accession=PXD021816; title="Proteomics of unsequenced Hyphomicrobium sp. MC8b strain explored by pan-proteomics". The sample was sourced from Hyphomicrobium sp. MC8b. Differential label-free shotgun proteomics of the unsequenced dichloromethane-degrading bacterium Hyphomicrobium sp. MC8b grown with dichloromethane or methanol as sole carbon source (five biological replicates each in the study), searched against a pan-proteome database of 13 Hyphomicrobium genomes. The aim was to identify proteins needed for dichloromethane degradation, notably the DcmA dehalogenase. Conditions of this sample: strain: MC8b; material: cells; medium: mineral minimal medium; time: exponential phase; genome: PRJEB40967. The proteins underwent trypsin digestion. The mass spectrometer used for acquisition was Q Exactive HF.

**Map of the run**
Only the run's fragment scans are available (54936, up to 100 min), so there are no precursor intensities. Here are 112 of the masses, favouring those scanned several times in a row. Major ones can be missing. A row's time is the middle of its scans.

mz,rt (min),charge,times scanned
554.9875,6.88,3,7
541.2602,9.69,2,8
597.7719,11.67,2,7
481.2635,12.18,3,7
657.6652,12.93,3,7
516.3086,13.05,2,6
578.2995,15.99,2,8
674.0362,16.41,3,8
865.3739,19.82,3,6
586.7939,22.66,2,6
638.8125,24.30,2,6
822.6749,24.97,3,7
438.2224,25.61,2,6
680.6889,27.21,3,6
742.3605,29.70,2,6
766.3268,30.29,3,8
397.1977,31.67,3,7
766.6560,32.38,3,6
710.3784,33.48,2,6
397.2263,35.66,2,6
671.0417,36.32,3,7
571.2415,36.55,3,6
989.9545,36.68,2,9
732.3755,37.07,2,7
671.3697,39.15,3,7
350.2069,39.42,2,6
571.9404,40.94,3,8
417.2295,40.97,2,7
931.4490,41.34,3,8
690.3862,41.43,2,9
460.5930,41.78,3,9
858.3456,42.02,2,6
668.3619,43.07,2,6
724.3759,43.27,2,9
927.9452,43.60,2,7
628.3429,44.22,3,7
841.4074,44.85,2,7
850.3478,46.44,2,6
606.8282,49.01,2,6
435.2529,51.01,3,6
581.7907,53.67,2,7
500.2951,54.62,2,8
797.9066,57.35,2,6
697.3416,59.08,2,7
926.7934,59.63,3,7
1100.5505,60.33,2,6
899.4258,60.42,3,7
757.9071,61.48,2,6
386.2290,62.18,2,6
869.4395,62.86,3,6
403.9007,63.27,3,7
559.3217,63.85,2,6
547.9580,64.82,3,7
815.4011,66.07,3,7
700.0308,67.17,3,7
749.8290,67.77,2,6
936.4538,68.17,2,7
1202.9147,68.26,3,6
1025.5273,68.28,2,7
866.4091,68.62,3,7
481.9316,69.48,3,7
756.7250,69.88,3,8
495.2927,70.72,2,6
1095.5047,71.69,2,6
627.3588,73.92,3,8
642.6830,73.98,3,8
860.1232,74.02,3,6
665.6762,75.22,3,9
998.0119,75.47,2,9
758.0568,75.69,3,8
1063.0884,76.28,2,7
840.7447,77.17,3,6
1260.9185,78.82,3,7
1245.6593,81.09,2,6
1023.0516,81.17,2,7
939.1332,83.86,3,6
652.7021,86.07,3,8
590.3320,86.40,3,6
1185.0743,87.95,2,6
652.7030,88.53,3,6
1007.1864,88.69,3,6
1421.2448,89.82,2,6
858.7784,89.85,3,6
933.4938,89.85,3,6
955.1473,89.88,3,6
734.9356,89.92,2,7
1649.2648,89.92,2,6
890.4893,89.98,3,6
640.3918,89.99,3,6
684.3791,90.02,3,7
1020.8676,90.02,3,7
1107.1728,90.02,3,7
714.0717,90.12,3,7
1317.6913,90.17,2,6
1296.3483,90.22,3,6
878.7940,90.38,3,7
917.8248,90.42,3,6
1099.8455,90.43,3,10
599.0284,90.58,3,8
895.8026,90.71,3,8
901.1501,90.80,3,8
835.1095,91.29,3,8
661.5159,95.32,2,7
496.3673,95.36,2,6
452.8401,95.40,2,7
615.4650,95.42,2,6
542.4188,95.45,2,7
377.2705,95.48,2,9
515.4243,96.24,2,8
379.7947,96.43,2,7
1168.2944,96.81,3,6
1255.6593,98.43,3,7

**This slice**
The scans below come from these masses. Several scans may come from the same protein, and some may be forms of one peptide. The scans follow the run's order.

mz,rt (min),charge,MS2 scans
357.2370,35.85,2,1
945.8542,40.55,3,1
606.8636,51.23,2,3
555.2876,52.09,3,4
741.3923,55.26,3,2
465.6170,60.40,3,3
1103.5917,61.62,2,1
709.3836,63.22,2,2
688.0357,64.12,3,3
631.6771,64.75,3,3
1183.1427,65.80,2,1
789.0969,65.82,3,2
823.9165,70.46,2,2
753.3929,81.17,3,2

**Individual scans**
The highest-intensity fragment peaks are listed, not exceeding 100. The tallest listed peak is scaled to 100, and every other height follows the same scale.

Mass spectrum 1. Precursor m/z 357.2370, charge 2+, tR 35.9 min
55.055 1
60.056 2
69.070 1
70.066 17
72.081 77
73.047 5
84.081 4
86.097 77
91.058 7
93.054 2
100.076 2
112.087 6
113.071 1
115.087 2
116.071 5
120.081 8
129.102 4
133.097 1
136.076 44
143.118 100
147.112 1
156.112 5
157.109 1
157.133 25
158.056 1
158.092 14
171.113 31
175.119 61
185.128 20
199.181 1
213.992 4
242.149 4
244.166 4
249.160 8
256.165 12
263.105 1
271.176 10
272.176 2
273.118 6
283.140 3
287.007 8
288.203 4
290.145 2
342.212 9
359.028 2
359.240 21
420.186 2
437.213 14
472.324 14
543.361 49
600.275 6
Sequence: AVAIALR (confidence 80%)
From: ATP-dependent protease ATPase subunit HslU (hslU, A0A1I7NSZ4, Hyphomicrobium facile), if the peptide is right
Fragment assignments:
175.12,y(1)
288.20,y(2)
359.24,y(3)
472.32,y(4)
543.36,y(5)
171.11,b(2)
242.15,b(3)
157.11,y(1)-H2O
158.09,y(1)-NH3
271.18,y(2)-NH3
342.21,y(3)-NH3
143.12,a(2)
157.13,internal AI-CO
185.13,internal AI
256.17,internal AIA
72.08,immonium V
86.10,immonium L/I
112.09,immonium R-NH3

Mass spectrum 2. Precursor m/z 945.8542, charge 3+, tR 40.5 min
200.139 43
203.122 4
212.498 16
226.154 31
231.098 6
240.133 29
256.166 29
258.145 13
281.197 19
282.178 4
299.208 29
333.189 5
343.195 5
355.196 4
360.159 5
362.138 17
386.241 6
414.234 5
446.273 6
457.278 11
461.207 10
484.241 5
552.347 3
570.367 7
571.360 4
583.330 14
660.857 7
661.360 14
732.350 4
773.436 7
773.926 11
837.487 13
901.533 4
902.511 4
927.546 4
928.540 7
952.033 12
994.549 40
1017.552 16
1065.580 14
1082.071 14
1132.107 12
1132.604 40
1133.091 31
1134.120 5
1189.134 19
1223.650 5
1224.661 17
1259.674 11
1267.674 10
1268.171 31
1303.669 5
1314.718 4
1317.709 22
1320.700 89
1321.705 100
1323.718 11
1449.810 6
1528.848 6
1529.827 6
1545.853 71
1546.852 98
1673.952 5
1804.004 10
Sequence: AKVSPITGM(+15.99)VEKPKQGTAPSNLHITGR selected as M+2 (confidence 80%)
From: UTP--glucose-1-phosphate uridylyltransferase (SAMN04488557_0563, A0A1I7MWC3, Hyphomicrobium facile), if the peptide is right
Fragment assignments:
333.19,y(3)
446.27,y(4)
583.33,y(5)
994.55,y(9)
1065.58,y(10)
1223.65,y(12)
1224.66,y(23)²⁺
1268.17,y(24)²⁺
1317.71,y(25)²⁺
200.14,b(2)
299.21,b(3)
386.24,b(4)
281.20,b(3)-H2O
282.18,b(3)-NH3
837.49,b(9)-CH4SO
1321.71,b(26)-NH3²⁺
355.20,internal EKP

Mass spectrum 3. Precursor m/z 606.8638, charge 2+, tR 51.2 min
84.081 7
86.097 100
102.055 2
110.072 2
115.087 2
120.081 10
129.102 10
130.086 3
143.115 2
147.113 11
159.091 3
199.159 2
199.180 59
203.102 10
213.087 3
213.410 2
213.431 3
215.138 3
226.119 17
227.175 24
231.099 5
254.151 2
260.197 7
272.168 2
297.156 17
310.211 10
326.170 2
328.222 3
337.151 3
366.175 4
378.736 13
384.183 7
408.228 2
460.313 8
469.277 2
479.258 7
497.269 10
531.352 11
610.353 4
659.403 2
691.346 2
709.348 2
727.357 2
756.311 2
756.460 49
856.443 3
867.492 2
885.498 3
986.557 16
Sequence: ILTEPQASLIK (confidence 99%)
From: a variant or close relative of ATP-dependent protease ATPase subunit HslU (hslU, A0A1I7NSZ4, Hyphomicrobium facile)
Fragment assignments:
147.11,y(1)
260.20,y(2)
460.31,y(4)
531.35,y(5)
659.40,y(6)
756.46,y(7)
378.74,y(7)²⁺
885.50,y(8)
986.56,y(9)
227.18,b(2)
328.22,b(3)
129.10,y(1)-H2O
130.09,y(1)-NH3
867.49,y(8)-H2O
310.21,b(3)-H2O
199.18,a(2)
203.10,internal TE-CO
213.09,internal TE-H2O
215.14,internal LT
226.12,internal PQ
231.10,internal TE
297.16,internal PQA
497.27,internal PQASL
610.35,internal PQASLI
84.08,immonium K-NH3
86.10,immonium L/I
102.06,immonium E

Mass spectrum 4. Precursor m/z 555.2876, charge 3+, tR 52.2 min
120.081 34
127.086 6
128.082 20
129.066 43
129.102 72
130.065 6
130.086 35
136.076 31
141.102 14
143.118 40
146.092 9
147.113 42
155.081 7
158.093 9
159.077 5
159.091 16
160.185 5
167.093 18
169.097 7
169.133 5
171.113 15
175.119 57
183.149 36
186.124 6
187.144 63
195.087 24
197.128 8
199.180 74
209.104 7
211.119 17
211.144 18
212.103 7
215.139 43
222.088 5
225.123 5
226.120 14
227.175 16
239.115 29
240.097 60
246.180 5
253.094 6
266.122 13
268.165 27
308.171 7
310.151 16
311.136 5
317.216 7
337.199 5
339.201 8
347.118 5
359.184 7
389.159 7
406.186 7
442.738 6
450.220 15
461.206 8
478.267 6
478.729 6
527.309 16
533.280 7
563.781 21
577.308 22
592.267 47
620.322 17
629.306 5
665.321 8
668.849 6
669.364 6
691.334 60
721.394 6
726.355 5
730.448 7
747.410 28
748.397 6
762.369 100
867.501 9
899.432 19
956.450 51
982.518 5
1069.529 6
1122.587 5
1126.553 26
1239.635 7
Sequence: QQAPLGLGHAVWC(+57.02)AR (confidence 99%)
From: a variant or close relative of UTP--glucose-1-phosphate uridylyltransferase (SAMN04488557_0563, A0A1I7MWC3, Hyphomicrobium facile)
Fragment assignments:
175.12,y(1)
406.19,y(3)
592.27,y(4)
691.33,y(5)
762.37,y(6)
899.43,y(7)
450.22,y(7)²⁺
956.45,y(8)
478.73,y(8)²⁺
1069.53,y(9)
1126.55,y(10)
563.78,y(10)²⁺
1239.64,y(11)
620.32,y(11)²⁺
668.85,y(12)²⁺
158.09,y(1)-NH3
389.16,y(3)-NH3
239.12,b(2)-H2O
240.10,b(2)-NH3
310.15,b(3)-H2O
311.14,b(3)-NH3
577.31,b(6)-H2O
747.41,b(8)-H2O
748.40,b(8)-NH3
442.74,b(9)-H2O²⁺
141.10,internal AP-CO
143.12,internal LG-CO
167.09,internal GH-CO
169.10,internal AP
171.11,internal LG
183.15,internal PL-CO
195.09,internal GH
209.10,internal HA
211.14,internal PL
266.12,internal GHA
268.17,internal PLG
308.17,internal LGH
339.20,internal APLG
347.12,internal WC(+57.02)
159.09,immonium W

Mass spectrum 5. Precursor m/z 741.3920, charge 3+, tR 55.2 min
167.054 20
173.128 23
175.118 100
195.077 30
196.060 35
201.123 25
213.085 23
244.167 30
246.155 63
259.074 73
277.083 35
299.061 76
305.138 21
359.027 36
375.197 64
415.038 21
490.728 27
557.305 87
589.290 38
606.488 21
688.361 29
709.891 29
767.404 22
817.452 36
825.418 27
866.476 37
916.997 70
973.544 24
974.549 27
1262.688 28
Sequence: EM(+15.99)LTVVDRPVLQHVVDEAR (confidence 99%)
From: UTP--glucose-1-phosphate uridylyltransferase (SAMN04488557_0563, A0A1I7MWC3, Hyphomicrobium facile)
Fragment assignments:
175.12,y(1)
246.16,y(2)
375.20,y(3)
589.29,y(5)
688.36,y(6)
825.42,y(7)
1262.69,y(11)
709.89,y(12)²⁺
767.40,y(13)²⁺
866.48,y(15)²⁺
917.00,y(16)²⁺
973.54,y(17)²⁺
277.08,b(2)
213.09,b(2)-CH4SO
259.07,b(2)-H2O
173.13,internal TV-CO
201.12,internal TV

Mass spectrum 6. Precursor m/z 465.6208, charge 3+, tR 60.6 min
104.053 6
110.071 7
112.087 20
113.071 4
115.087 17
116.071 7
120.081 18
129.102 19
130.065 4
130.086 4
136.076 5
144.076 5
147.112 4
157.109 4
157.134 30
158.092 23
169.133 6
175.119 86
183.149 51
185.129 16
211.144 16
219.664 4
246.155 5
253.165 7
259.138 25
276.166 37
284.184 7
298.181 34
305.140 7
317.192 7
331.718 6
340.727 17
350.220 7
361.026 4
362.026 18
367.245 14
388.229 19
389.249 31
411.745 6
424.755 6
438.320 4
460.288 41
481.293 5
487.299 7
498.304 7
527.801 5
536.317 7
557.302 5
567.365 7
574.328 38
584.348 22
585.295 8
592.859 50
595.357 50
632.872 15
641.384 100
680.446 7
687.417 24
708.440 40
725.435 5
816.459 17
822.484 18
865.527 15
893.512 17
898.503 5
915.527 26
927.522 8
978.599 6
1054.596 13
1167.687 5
Sequence: LPIRVELNALTR (confidence 99%)
From: ATP-dependent protease ATPase subunit HslU (hslU, A0A1I7NSZ4, Hyphomicrobium facile)
Fragment assignments:
175.12,y(1)
276.17,y(2)
389.25,y(3)
460.29,y(4)
574.33,y(5)
687.42,y(6)
816.46,y(7)
915.53,y(8)
536.32,y(9)²⁺
592.86,y(10)²⁺
641.38,y(11)²⁺
211.14,b(2)
708.44,b(6)
157.11,y(1)-H2O
158.09,y(1)-NH3
259.14,y(2)-NH3
557.30,y(5)-NH3
898.50,y(8)-NH3
1054.60,y(9)-NH3
527.80,y(9)-NH3²⁺
1167.69,y(10)-NH3
584.35,y(10)-NH3²⁺
632.87,y(11)-NH3²⁺
183.15,a(2)
680.45,a(6)
157.13,internal AL-CO
185.13,internal AL
367.25,internal PIR
498.30,internal IRVE
595.36,internal PIRVE
112.09,immonium R-NH3

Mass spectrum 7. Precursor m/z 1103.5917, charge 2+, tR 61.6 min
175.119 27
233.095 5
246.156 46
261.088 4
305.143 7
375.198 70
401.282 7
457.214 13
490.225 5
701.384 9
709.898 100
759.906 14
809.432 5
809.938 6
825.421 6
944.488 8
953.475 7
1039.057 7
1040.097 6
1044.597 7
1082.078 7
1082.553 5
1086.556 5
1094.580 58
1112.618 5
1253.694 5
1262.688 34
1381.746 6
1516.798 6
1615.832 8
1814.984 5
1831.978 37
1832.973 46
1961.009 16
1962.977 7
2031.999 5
Relative to scan 5, the neutral mass is about 15.99 Da lighter. Recurring here: scan 5's y(1), y(2), y(3), y(7), y(11) and y(12)²⁺.
Sequence: EMLTVVDRPVLQHVVDEAR (confidence 99%)
From: UTP--glucose-1-phosphate uridylyltransferase (SAMN04488557_0563, A0A1I7MWC3, Hyphomicrobium facile)
Fragment assignments:
175.12,y(1)
246.16,y(2)
375.20,y(3)
490.23,y(4)
825.42,y(7)
953.48,y(8)
1262.69,y(11)
709.90,y(12)²⁺
1832.97,y(16)
1039.06,y(18)²⁺
261.09,b(2)
944.49,b(8)
1253.69,b(11)
1381.75,b(12)
759.91,b(13)²⁺
809.43,b(14)²⁺
1831.98,b(16)
1961.01,b(17)
701.38,y(12)-NH3²⁺
1516.80,y(13)-NH3
1615.83,y(14)-NH3
1814.98,y(16)-H2O
457.21,b(4)-H2O
233.10,a(2)
1094.58,precursor-H2O²⁺
809.94,b(14)²⁺+i

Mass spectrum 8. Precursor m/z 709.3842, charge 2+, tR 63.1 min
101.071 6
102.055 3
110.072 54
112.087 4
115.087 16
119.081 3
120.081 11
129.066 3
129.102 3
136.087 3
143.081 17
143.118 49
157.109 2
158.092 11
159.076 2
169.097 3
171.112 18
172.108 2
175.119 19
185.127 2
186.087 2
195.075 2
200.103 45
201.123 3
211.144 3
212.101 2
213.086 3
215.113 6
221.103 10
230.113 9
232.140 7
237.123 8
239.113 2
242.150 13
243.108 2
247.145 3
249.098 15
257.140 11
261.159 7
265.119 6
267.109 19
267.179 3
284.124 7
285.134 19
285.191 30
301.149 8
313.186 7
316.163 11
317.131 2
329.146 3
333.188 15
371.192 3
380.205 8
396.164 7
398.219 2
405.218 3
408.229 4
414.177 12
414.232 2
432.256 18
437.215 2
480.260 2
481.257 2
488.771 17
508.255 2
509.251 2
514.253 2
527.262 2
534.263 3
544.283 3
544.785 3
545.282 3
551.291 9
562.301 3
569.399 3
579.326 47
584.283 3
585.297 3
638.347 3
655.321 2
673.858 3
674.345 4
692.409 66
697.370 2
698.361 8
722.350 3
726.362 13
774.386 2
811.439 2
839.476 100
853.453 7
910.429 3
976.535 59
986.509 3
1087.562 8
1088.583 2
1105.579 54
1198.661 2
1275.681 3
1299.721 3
Sequence: AAGIEHFIFVTGR (confidence 99%)
From: UTP--glucose-1-phosphate uridylyltransferase (SAMN04488557_0563, A0A1I7MWC3, Hyphomicrobium facile)
Fragment assignments:
175.12,y(1)
232.14,y(2)
333.19,y(3)
432.26,y(4)
579.33,y(5)
692.41,y(6)
839.48,y(7)
976.54,y(8)
488.77,y(8)²⁺
1105.58,y(9)
1275.68,y(11)
638.35,y(11)²⁺
673.86,y(12)²⁺
143.08,b(2)
200.10,b(3)
313.19,b(4)
726.36,b(7)
986.51,b(9)
157.11,y(1)-H2O
158.09,y(1)-NH3
215.11,y(2)-NH3
316.16,y(3)-NH3
562.30,y(5)-NH3
480.26,y(8)-NH3²⁺
1087.56,y(9)-H2O
544.28,y(9)-H2O²⁺
115.09,a(2)
172.11,a(3)
285.19,a(4)
698.36,a(7)
101.07,internal AG-CO
129.07,internal AG
143.12,internal GI-CO
159.08,internal TG
171.11,internal GI
201.12,internal VT
239.11,internal EH-CO
242.15,internal AGI
247.15,internal FV
249.10,internal EH-H2O
257.14,internal HF-CO
261.16,internal FI
267.11,internal EH
285.13,internal HF
371.19,internal AGIE
396.16,internal EHF-H2O
398.22,internal HFI
408.23,internal FIF
414.18,internal EHF
437.22,internal GIEH
527.26,internal IEHF
102.06,immonium E
110.07,immonium H
112.09,immonium R-NH3
120.08,immonium F
544.79,y(9)-H2O²⁺+i

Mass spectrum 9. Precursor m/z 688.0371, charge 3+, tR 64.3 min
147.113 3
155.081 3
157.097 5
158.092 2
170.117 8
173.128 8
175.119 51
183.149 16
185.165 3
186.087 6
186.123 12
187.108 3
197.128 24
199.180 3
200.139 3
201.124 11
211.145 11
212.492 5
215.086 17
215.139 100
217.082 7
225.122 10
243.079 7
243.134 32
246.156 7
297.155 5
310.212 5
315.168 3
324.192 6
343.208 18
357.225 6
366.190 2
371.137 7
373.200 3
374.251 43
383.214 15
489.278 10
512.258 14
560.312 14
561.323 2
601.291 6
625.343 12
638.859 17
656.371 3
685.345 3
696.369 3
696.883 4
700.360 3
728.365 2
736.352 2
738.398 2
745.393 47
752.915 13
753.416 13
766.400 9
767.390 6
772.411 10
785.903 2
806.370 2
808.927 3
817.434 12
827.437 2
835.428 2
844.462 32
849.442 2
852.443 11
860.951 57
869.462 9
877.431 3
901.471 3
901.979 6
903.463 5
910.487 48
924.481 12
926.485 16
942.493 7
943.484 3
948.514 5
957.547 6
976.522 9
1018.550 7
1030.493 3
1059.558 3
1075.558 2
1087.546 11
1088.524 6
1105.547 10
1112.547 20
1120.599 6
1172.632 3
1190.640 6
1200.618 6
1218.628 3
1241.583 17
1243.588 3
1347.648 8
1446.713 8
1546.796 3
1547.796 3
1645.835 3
Sequence: EIVSELDRYIVGQADAKR (confidence 99%)
From: ATP-dependent protease ATPase subunit HslU (hslU, A0A1I7NSZ4, Hyphomicrobium facile)
Fragment assignments:
175.12,y(1)
374.25,y(3)
489.28,y(4)
560.31,y(5)
745.39,y(7)
373.20,y(7)²⁺
844.46,y(8)
957.55,y(9)
1120.60,y(10)
638.86,y(11)²⁺
696.37,y(12)²⁺
752.92,y(13)²⁺
817.43,y(14)²⁺
860.95,y(15)²⁺
910.49,y(16)²⁺
243.13,b(2)
942.49,b(8)
1105.55,b(9)
1218.63,b(10)
158.09,y(1)-NH3
357.23,y(3)-NH3
728.37,y(7)-NH3
827.44,y(8)-NH3
808.93,y(14)-NH3²⁺
852.44,y(15)-NH3²⁺
901.47,y(16)-H2O²⁺
901.98,y(16)-NH3²⁺
225.12,b(2)-H2O
324.19,b(3)-H2O
924.48,b(8)-H2O
1087.55,b(9)-H2O
1088.52,b(9)-NH3
1200.62,b(10)-H2O
215.14,a(2)
1190.64,a(10)
157.10,internal VG
186.09,internal GQ
187.11,internal VS
200.14,internal AK
217.08,internal SE
315.17,internal DAK
753.42,y(13)²⁺+i

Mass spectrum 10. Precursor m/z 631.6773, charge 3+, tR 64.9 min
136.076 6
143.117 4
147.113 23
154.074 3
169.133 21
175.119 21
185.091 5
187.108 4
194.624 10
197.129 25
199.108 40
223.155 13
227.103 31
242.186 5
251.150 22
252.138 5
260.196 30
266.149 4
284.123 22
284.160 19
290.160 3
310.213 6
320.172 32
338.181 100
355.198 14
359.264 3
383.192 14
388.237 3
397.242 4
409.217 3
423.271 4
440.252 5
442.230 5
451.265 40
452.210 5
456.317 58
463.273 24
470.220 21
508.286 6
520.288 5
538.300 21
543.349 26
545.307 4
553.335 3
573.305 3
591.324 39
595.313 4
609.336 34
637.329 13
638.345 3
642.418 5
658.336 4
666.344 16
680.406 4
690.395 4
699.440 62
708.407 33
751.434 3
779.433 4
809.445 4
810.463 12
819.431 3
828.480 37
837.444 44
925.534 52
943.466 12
Sequence: SIHISAVN(+0.98)MPEGVTPVIK (confidence 85%)
Fragment assignments:
147.11,y(1)
260.20,y(2)
359.26,y(3)
456.32,y(4)
338.18,b(3)
451.27,b(4)
538.30,b(5)
609.34,b(6)
708.41,b(7)
242.19,y(2)-H2O
320.17,b(3)-H2O
520.29,b(5)-H2O
591.32,b(6)-H2O
690.40,b(7)-H2O
423.27,a(4)
680.41,a(7)
284.12,internal PEG
310.21,internal PVI
355.20,internal GVTP
383.19,internal PEGV
397.24,internal VTPV
409.22,internal HISA

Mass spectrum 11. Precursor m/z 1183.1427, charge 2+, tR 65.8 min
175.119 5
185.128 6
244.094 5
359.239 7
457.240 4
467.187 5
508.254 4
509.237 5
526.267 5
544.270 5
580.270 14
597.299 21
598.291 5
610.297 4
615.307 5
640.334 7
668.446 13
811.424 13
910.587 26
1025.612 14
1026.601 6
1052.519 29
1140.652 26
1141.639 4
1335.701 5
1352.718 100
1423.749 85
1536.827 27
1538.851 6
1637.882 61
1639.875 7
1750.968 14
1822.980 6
Sequence: AITNGSAITIAPDDDKNPVIALR (confidence 99%)
From: DNA-directed RNA polymerase subunit omega (rpoZ, N0BDF4, Hyphomicrobium denitrificans)
Fragment assignments:
175.12,y(1)
359.24,y(3)
668.45,y(6)
910.59,y(8)
1025.61,y(9)
1140.65,y(10)
1352.72,y(12)
1423.75,y(13)
1536.83,y(14)
1637.88,y(15)
1750.97,y(16)
185.13,b(2)
457.24,b(5)
544.27,b(6)
615.31,b(7)
1335.70,y(12)-NH3
526.27,b(6)-H2O
597.30,b(7)-H2O
598.29,b(7)-NH3
811.42,b(9)-H2O

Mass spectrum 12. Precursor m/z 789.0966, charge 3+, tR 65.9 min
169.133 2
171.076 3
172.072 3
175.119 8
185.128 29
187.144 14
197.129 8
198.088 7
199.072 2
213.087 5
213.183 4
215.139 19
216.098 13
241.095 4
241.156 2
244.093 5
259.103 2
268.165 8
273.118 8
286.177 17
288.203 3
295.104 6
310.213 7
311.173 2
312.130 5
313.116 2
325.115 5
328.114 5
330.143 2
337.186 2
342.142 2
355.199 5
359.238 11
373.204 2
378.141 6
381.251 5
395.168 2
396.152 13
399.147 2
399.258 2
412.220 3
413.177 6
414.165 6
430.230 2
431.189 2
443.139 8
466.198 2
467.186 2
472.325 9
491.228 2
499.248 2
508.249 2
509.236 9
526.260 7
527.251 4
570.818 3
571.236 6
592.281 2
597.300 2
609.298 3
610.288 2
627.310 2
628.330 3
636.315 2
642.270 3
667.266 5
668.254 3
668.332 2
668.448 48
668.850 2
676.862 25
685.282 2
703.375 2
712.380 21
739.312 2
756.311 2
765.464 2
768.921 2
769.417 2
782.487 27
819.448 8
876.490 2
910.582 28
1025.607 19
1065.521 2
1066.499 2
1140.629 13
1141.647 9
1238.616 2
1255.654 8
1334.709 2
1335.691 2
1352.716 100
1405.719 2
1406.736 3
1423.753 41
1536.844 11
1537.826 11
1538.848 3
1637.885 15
Same neutral mass as scan 11, at another charge and at about the same time. Recurring here: that scan's y(6), y(8), y(9), y(10), y(12), y(13), y(14) and y(15).
Sequence: AITNGSAITIAPDDDKNPVIALR (confidence 99%)
From: DNA-directed RNA polymerase subunit omega (rpoZ, N0BDF4, Hyphomicrobium denitrificans)
Fragment assignments:
175.12,y(1)
288.20,y(2)
359.24,y(3)
472.33,y(4)
668.45,y(6)
782.49,y(7)
910.58,y(8)
1025.61,y(9)
1140.63,y(10)
570.82,y(10)²⁺
1255.65,y(11)
628.33,y(11)²⁺
1352.72,y(12)
676.86,y(12)²⁺
1423.75,y(13)
712.38,y(13)²⁺
1536.84,y(14)
768.92,y(14)²⁺
1637.89,y(15)
819.45,y(15)²⁺
185.13,b(2)
286.18,b(3)
765.46,y(7)-NH3
1334.71,y(12)-H2O
1335.69,y(12)-NH3
1406.74,y(13)-NH3
703.38,y(13)-H2O²⁺
268.17,b(3)-H2O
526.26,b(6)-H2O
527.25,b(6)-NH3
597.30,b(7)-H2O
169.13,internal PV-CO
172.07,internal NG
187.14,internal IT-CO
197.13,internal PV
198.09,internal TN-H2O
213.09,internal PD
215.14,internal IT
216.10,internal TN
241.10,internal NGS-H2O
259.10,internal NGS
273.12,internal TNG
310.21,internal PVI
311.17,internal NPV
328.11,internal PDD
330.14,internal NGSA
381.25,internal PVIA
399.26,internal AITI
443.14,internal PDDD
571.24,internal PDDDK
685.28,internal PDDDKN
769.42,y(14)²⁺+i

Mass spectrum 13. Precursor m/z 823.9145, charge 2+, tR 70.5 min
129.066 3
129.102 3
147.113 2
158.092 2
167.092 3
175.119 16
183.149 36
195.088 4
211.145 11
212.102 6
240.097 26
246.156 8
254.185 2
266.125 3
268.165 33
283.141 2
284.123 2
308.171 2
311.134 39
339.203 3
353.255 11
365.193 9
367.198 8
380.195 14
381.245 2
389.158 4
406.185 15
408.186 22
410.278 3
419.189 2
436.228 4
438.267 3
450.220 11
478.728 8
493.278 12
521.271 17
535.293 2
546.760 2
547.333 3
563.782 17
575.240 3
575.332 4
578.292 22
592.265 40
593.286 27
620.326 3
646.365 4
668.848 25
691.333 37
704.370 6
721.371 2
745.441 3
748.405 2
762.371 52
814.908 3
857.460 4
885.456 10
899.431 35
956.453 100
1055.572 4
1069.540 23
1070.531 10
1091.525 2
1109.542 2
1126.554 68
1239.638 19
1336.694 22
Relative to scan 4, this peptide measures about 17.03 Da lighter. Recurring here: scan 4's y(8), y(8)²⁺, y(9), y(10), y(10)²⁺, y(11), y(11)²⁺ and y(12)²⁺.
Sequence: (-17.03)-QQAPLGLGHAVWC(+57.02)AR (confidence 99%)
From: a variant or close relative of UTP--glucose-1-phosphate uridylyltransferase (SAMN04488557_0563, A0A1I7MWC3, Hyphomicrobium facile)
Fragment assignments:
175.12,y(1)
246.16,y(2)
406.19,y(3)
592.27,y(4)
691.33,y(5)
762.37,y(6)
899.43,y(7)
450.22,y(7)²⁺
956.45,y(8)
478.73,y(8)²⁺
1069.54,y(9)
1126.55,y(10)
563.78,y(10)²⁺
1239.64,y(11)
620.33,y(11)²⁺
1336.69,y(12)
668.85,y(12)²⁺
704.37,y(13)²⁺
240.10,b(2)
311.13,b(3)
408.19,b(4)
521.27,b(5)
578.29,b(6)
748.41,b(8)
885.46,b(9)
1055.57,b(11)
158.09,y(1)-NH3
389.16,y(3)-NH3
575.24,y(4)-NH3
212.10,a(2)
283.14,a(3)
380.20,a(4)
493.28,a(5)
857.46,a(9)
814.91,precursor-H2O²⁺
167.09,internal GH-CO
183.15,internal PL-CO
195.09,internal GH
211.15,internal PL
266.13,internal GHA
268.17,internal PLG
308.17,internal LGH
339.20,internal APLG
365.19,internal GLGH
438.27,internal PLGLG
575.33,internal PLGLGH

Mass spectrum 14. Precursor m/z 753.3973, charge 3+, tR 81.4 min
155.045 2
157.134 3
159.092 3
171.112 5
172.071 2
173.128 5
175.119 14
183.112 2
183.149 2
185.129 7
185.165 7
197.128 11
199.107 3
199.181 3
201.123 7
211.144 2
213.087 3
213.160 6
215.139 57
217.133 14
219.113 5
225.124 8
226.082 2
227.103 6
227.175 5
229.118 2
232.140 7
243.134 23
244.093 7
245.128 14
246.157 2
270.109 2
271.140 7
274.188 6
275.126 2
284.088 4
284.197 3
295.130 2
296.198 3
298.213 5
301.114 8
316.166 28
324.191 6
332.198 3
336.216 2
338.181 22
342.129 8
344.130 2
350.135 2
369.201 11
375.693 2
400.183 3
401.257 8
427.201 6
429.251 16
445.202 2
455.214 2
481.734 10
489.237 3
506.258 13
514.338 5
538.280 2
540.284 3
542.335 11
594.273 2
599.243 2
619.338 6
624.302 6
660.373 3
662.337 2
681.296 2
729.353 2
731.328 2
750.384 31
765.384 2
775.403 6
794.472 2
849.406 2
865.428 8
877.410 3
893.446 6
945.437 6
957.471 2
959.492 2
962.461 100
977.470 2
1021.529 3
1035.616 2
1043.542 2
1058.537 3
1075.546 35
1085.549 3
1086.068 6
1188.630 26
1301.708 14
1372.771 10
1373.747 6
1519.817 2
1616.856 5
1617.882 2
Sequence: EIVGNEPFALLLPDMLHHGR (confidence 50%) / EIVGNEPFALLLPDMIHHGR (confidence 50%)
The sequence fits with Ile and with Leu.
From: a variant or close relative of UTP--glucose-1-phosphate uridylyltransferase (SAMN04488557_0563, A0A1I7MWC3, Hyphomicrobium facile)
Fragment assignments, assuming the first:
175.12,y(1)
232.14,y(2)
369.20,y(3)
506.26,y(4)
619.34,y(5)
750.38,y(6)
375.69,y(6)²⁺
962.46,y(8)
481.73,y(8)²⁺
1075.55,y(9)
538.28,y(9)²⁺
1188.63,y(10)
1301.71,y(11)
1519.82,y(13)
1616.86,y(14)
243.13,b(2)
957.47,b(9)
489.24,y(4)-NH3
945.44,y(8)-NH3
225.12,b(2)-H2O
324.19,b(3)-H2O
624.30,b(6)-H2O
215.14,a(2)
157.13,internal AL-CO
172.07,internal GN
183.15,internal LP-CO
185.13,internal AL
185.17,internal IV-CO
199.11,internal EP-CO
199.18,internal LL-CO
211.14,internal LP
213.09,internal PD
213.16,internal IV
217.13,internal PF-CO
219.11,internal FA
226.08,internal NE-H2O
227.10,internal EP
227.18,internal LL
244.09,internal NE
245.13,internal PF
271.14,internal VGN
275.13,internal HH
298.21,internal ALL
301.11,internal GNE
316.17,internal PFA
332.20,internal FAL
344.13,internal PDM
400.18,internal VGNE
429.25,internal PFAL
542.34,internal PFALL
594.27,internal PDMLH
731.33,internal PDMLHH

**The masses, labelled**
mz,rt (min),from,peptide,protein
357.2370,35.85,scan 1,AVAIALR (uncertain),"hslU, if the peptide is right"
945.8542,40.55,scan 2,AKVSPITGM(+15.99)VEKPKQGTAPSNLHITGR selected as M+2 (uncertain),"UTP--glucose-1-phosphate uridylyltransferase (A0A1I7MWC3), if the peptide is right"
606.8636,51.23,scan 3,ILTEPQASLIK,a variant or close relative of hslU
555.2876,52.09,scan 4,QQAPLGLGHAVWC(+57.02)AR,a variant or close relative of UTP--glucose-1-phosphate uridylyltransferase (A0A1I7MWC3)
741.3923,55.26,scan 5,EM(+15.99)LTVVDRPVLQHVVDEAR,UTP--glucose-1-phosphate uridylyltransferase (A0A1I7MWC3)
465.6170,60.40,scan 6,LPIRVELNALTR,hslU
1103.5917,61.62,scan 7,EMLTVVDRPVLQHVVDEAR,UTP--glucose-1-phosphate uridylyltransferase (A0A1I7MWC3)
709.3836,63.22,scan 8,AAGIEHFIFVTGR,UTP--glucose-1-phosphate uridylyltransferase (A0A1I7MWC3)
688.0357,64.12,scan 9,EIVSELDRYIVGQADAKR,hslU
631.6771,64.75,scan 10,SIHISAVN(+0.98)MPEGVTPVIK,-
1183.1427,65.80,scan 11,AITNGSAITIAPDDDKNPVIALR,rpoZ
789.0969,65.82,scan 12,AITNGSAITIAPDDDKNPVIALR,rpoZ
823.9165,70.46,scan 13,(-17.03)-QQAPLGLGHAVWC(+57.02)AR,a variant or close relative of UTP--glucose-1-phosphate uridylyltransferase (A0A1I7MWC3)
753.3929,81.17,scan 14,EIVGNEPFALLLPDMLHHGR (I or L uncertain),a variant or close relative of UTP--glucose-1-phosphate uridylyltransferase (A0A1I7MWC3)

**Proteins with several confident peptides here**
- Scans 3, 6 and 9: 3 peptides of ATP-dependent protease ATPase subunit HslU (hslU, A0A1I7NSZ4, Hyphomicrobium facile) or of its close relatives. Scan 1 may belong here too.
- Scans 4, 5, 7, 8, 13 and 14: 4 peptides of UTP--glucose-1-phosphate uridylyltransferase (SAMN04488557_0563, A0A1I7MWC3, Hyphomicrobium facile) or of its close relatives. Scan 2 may belong here too.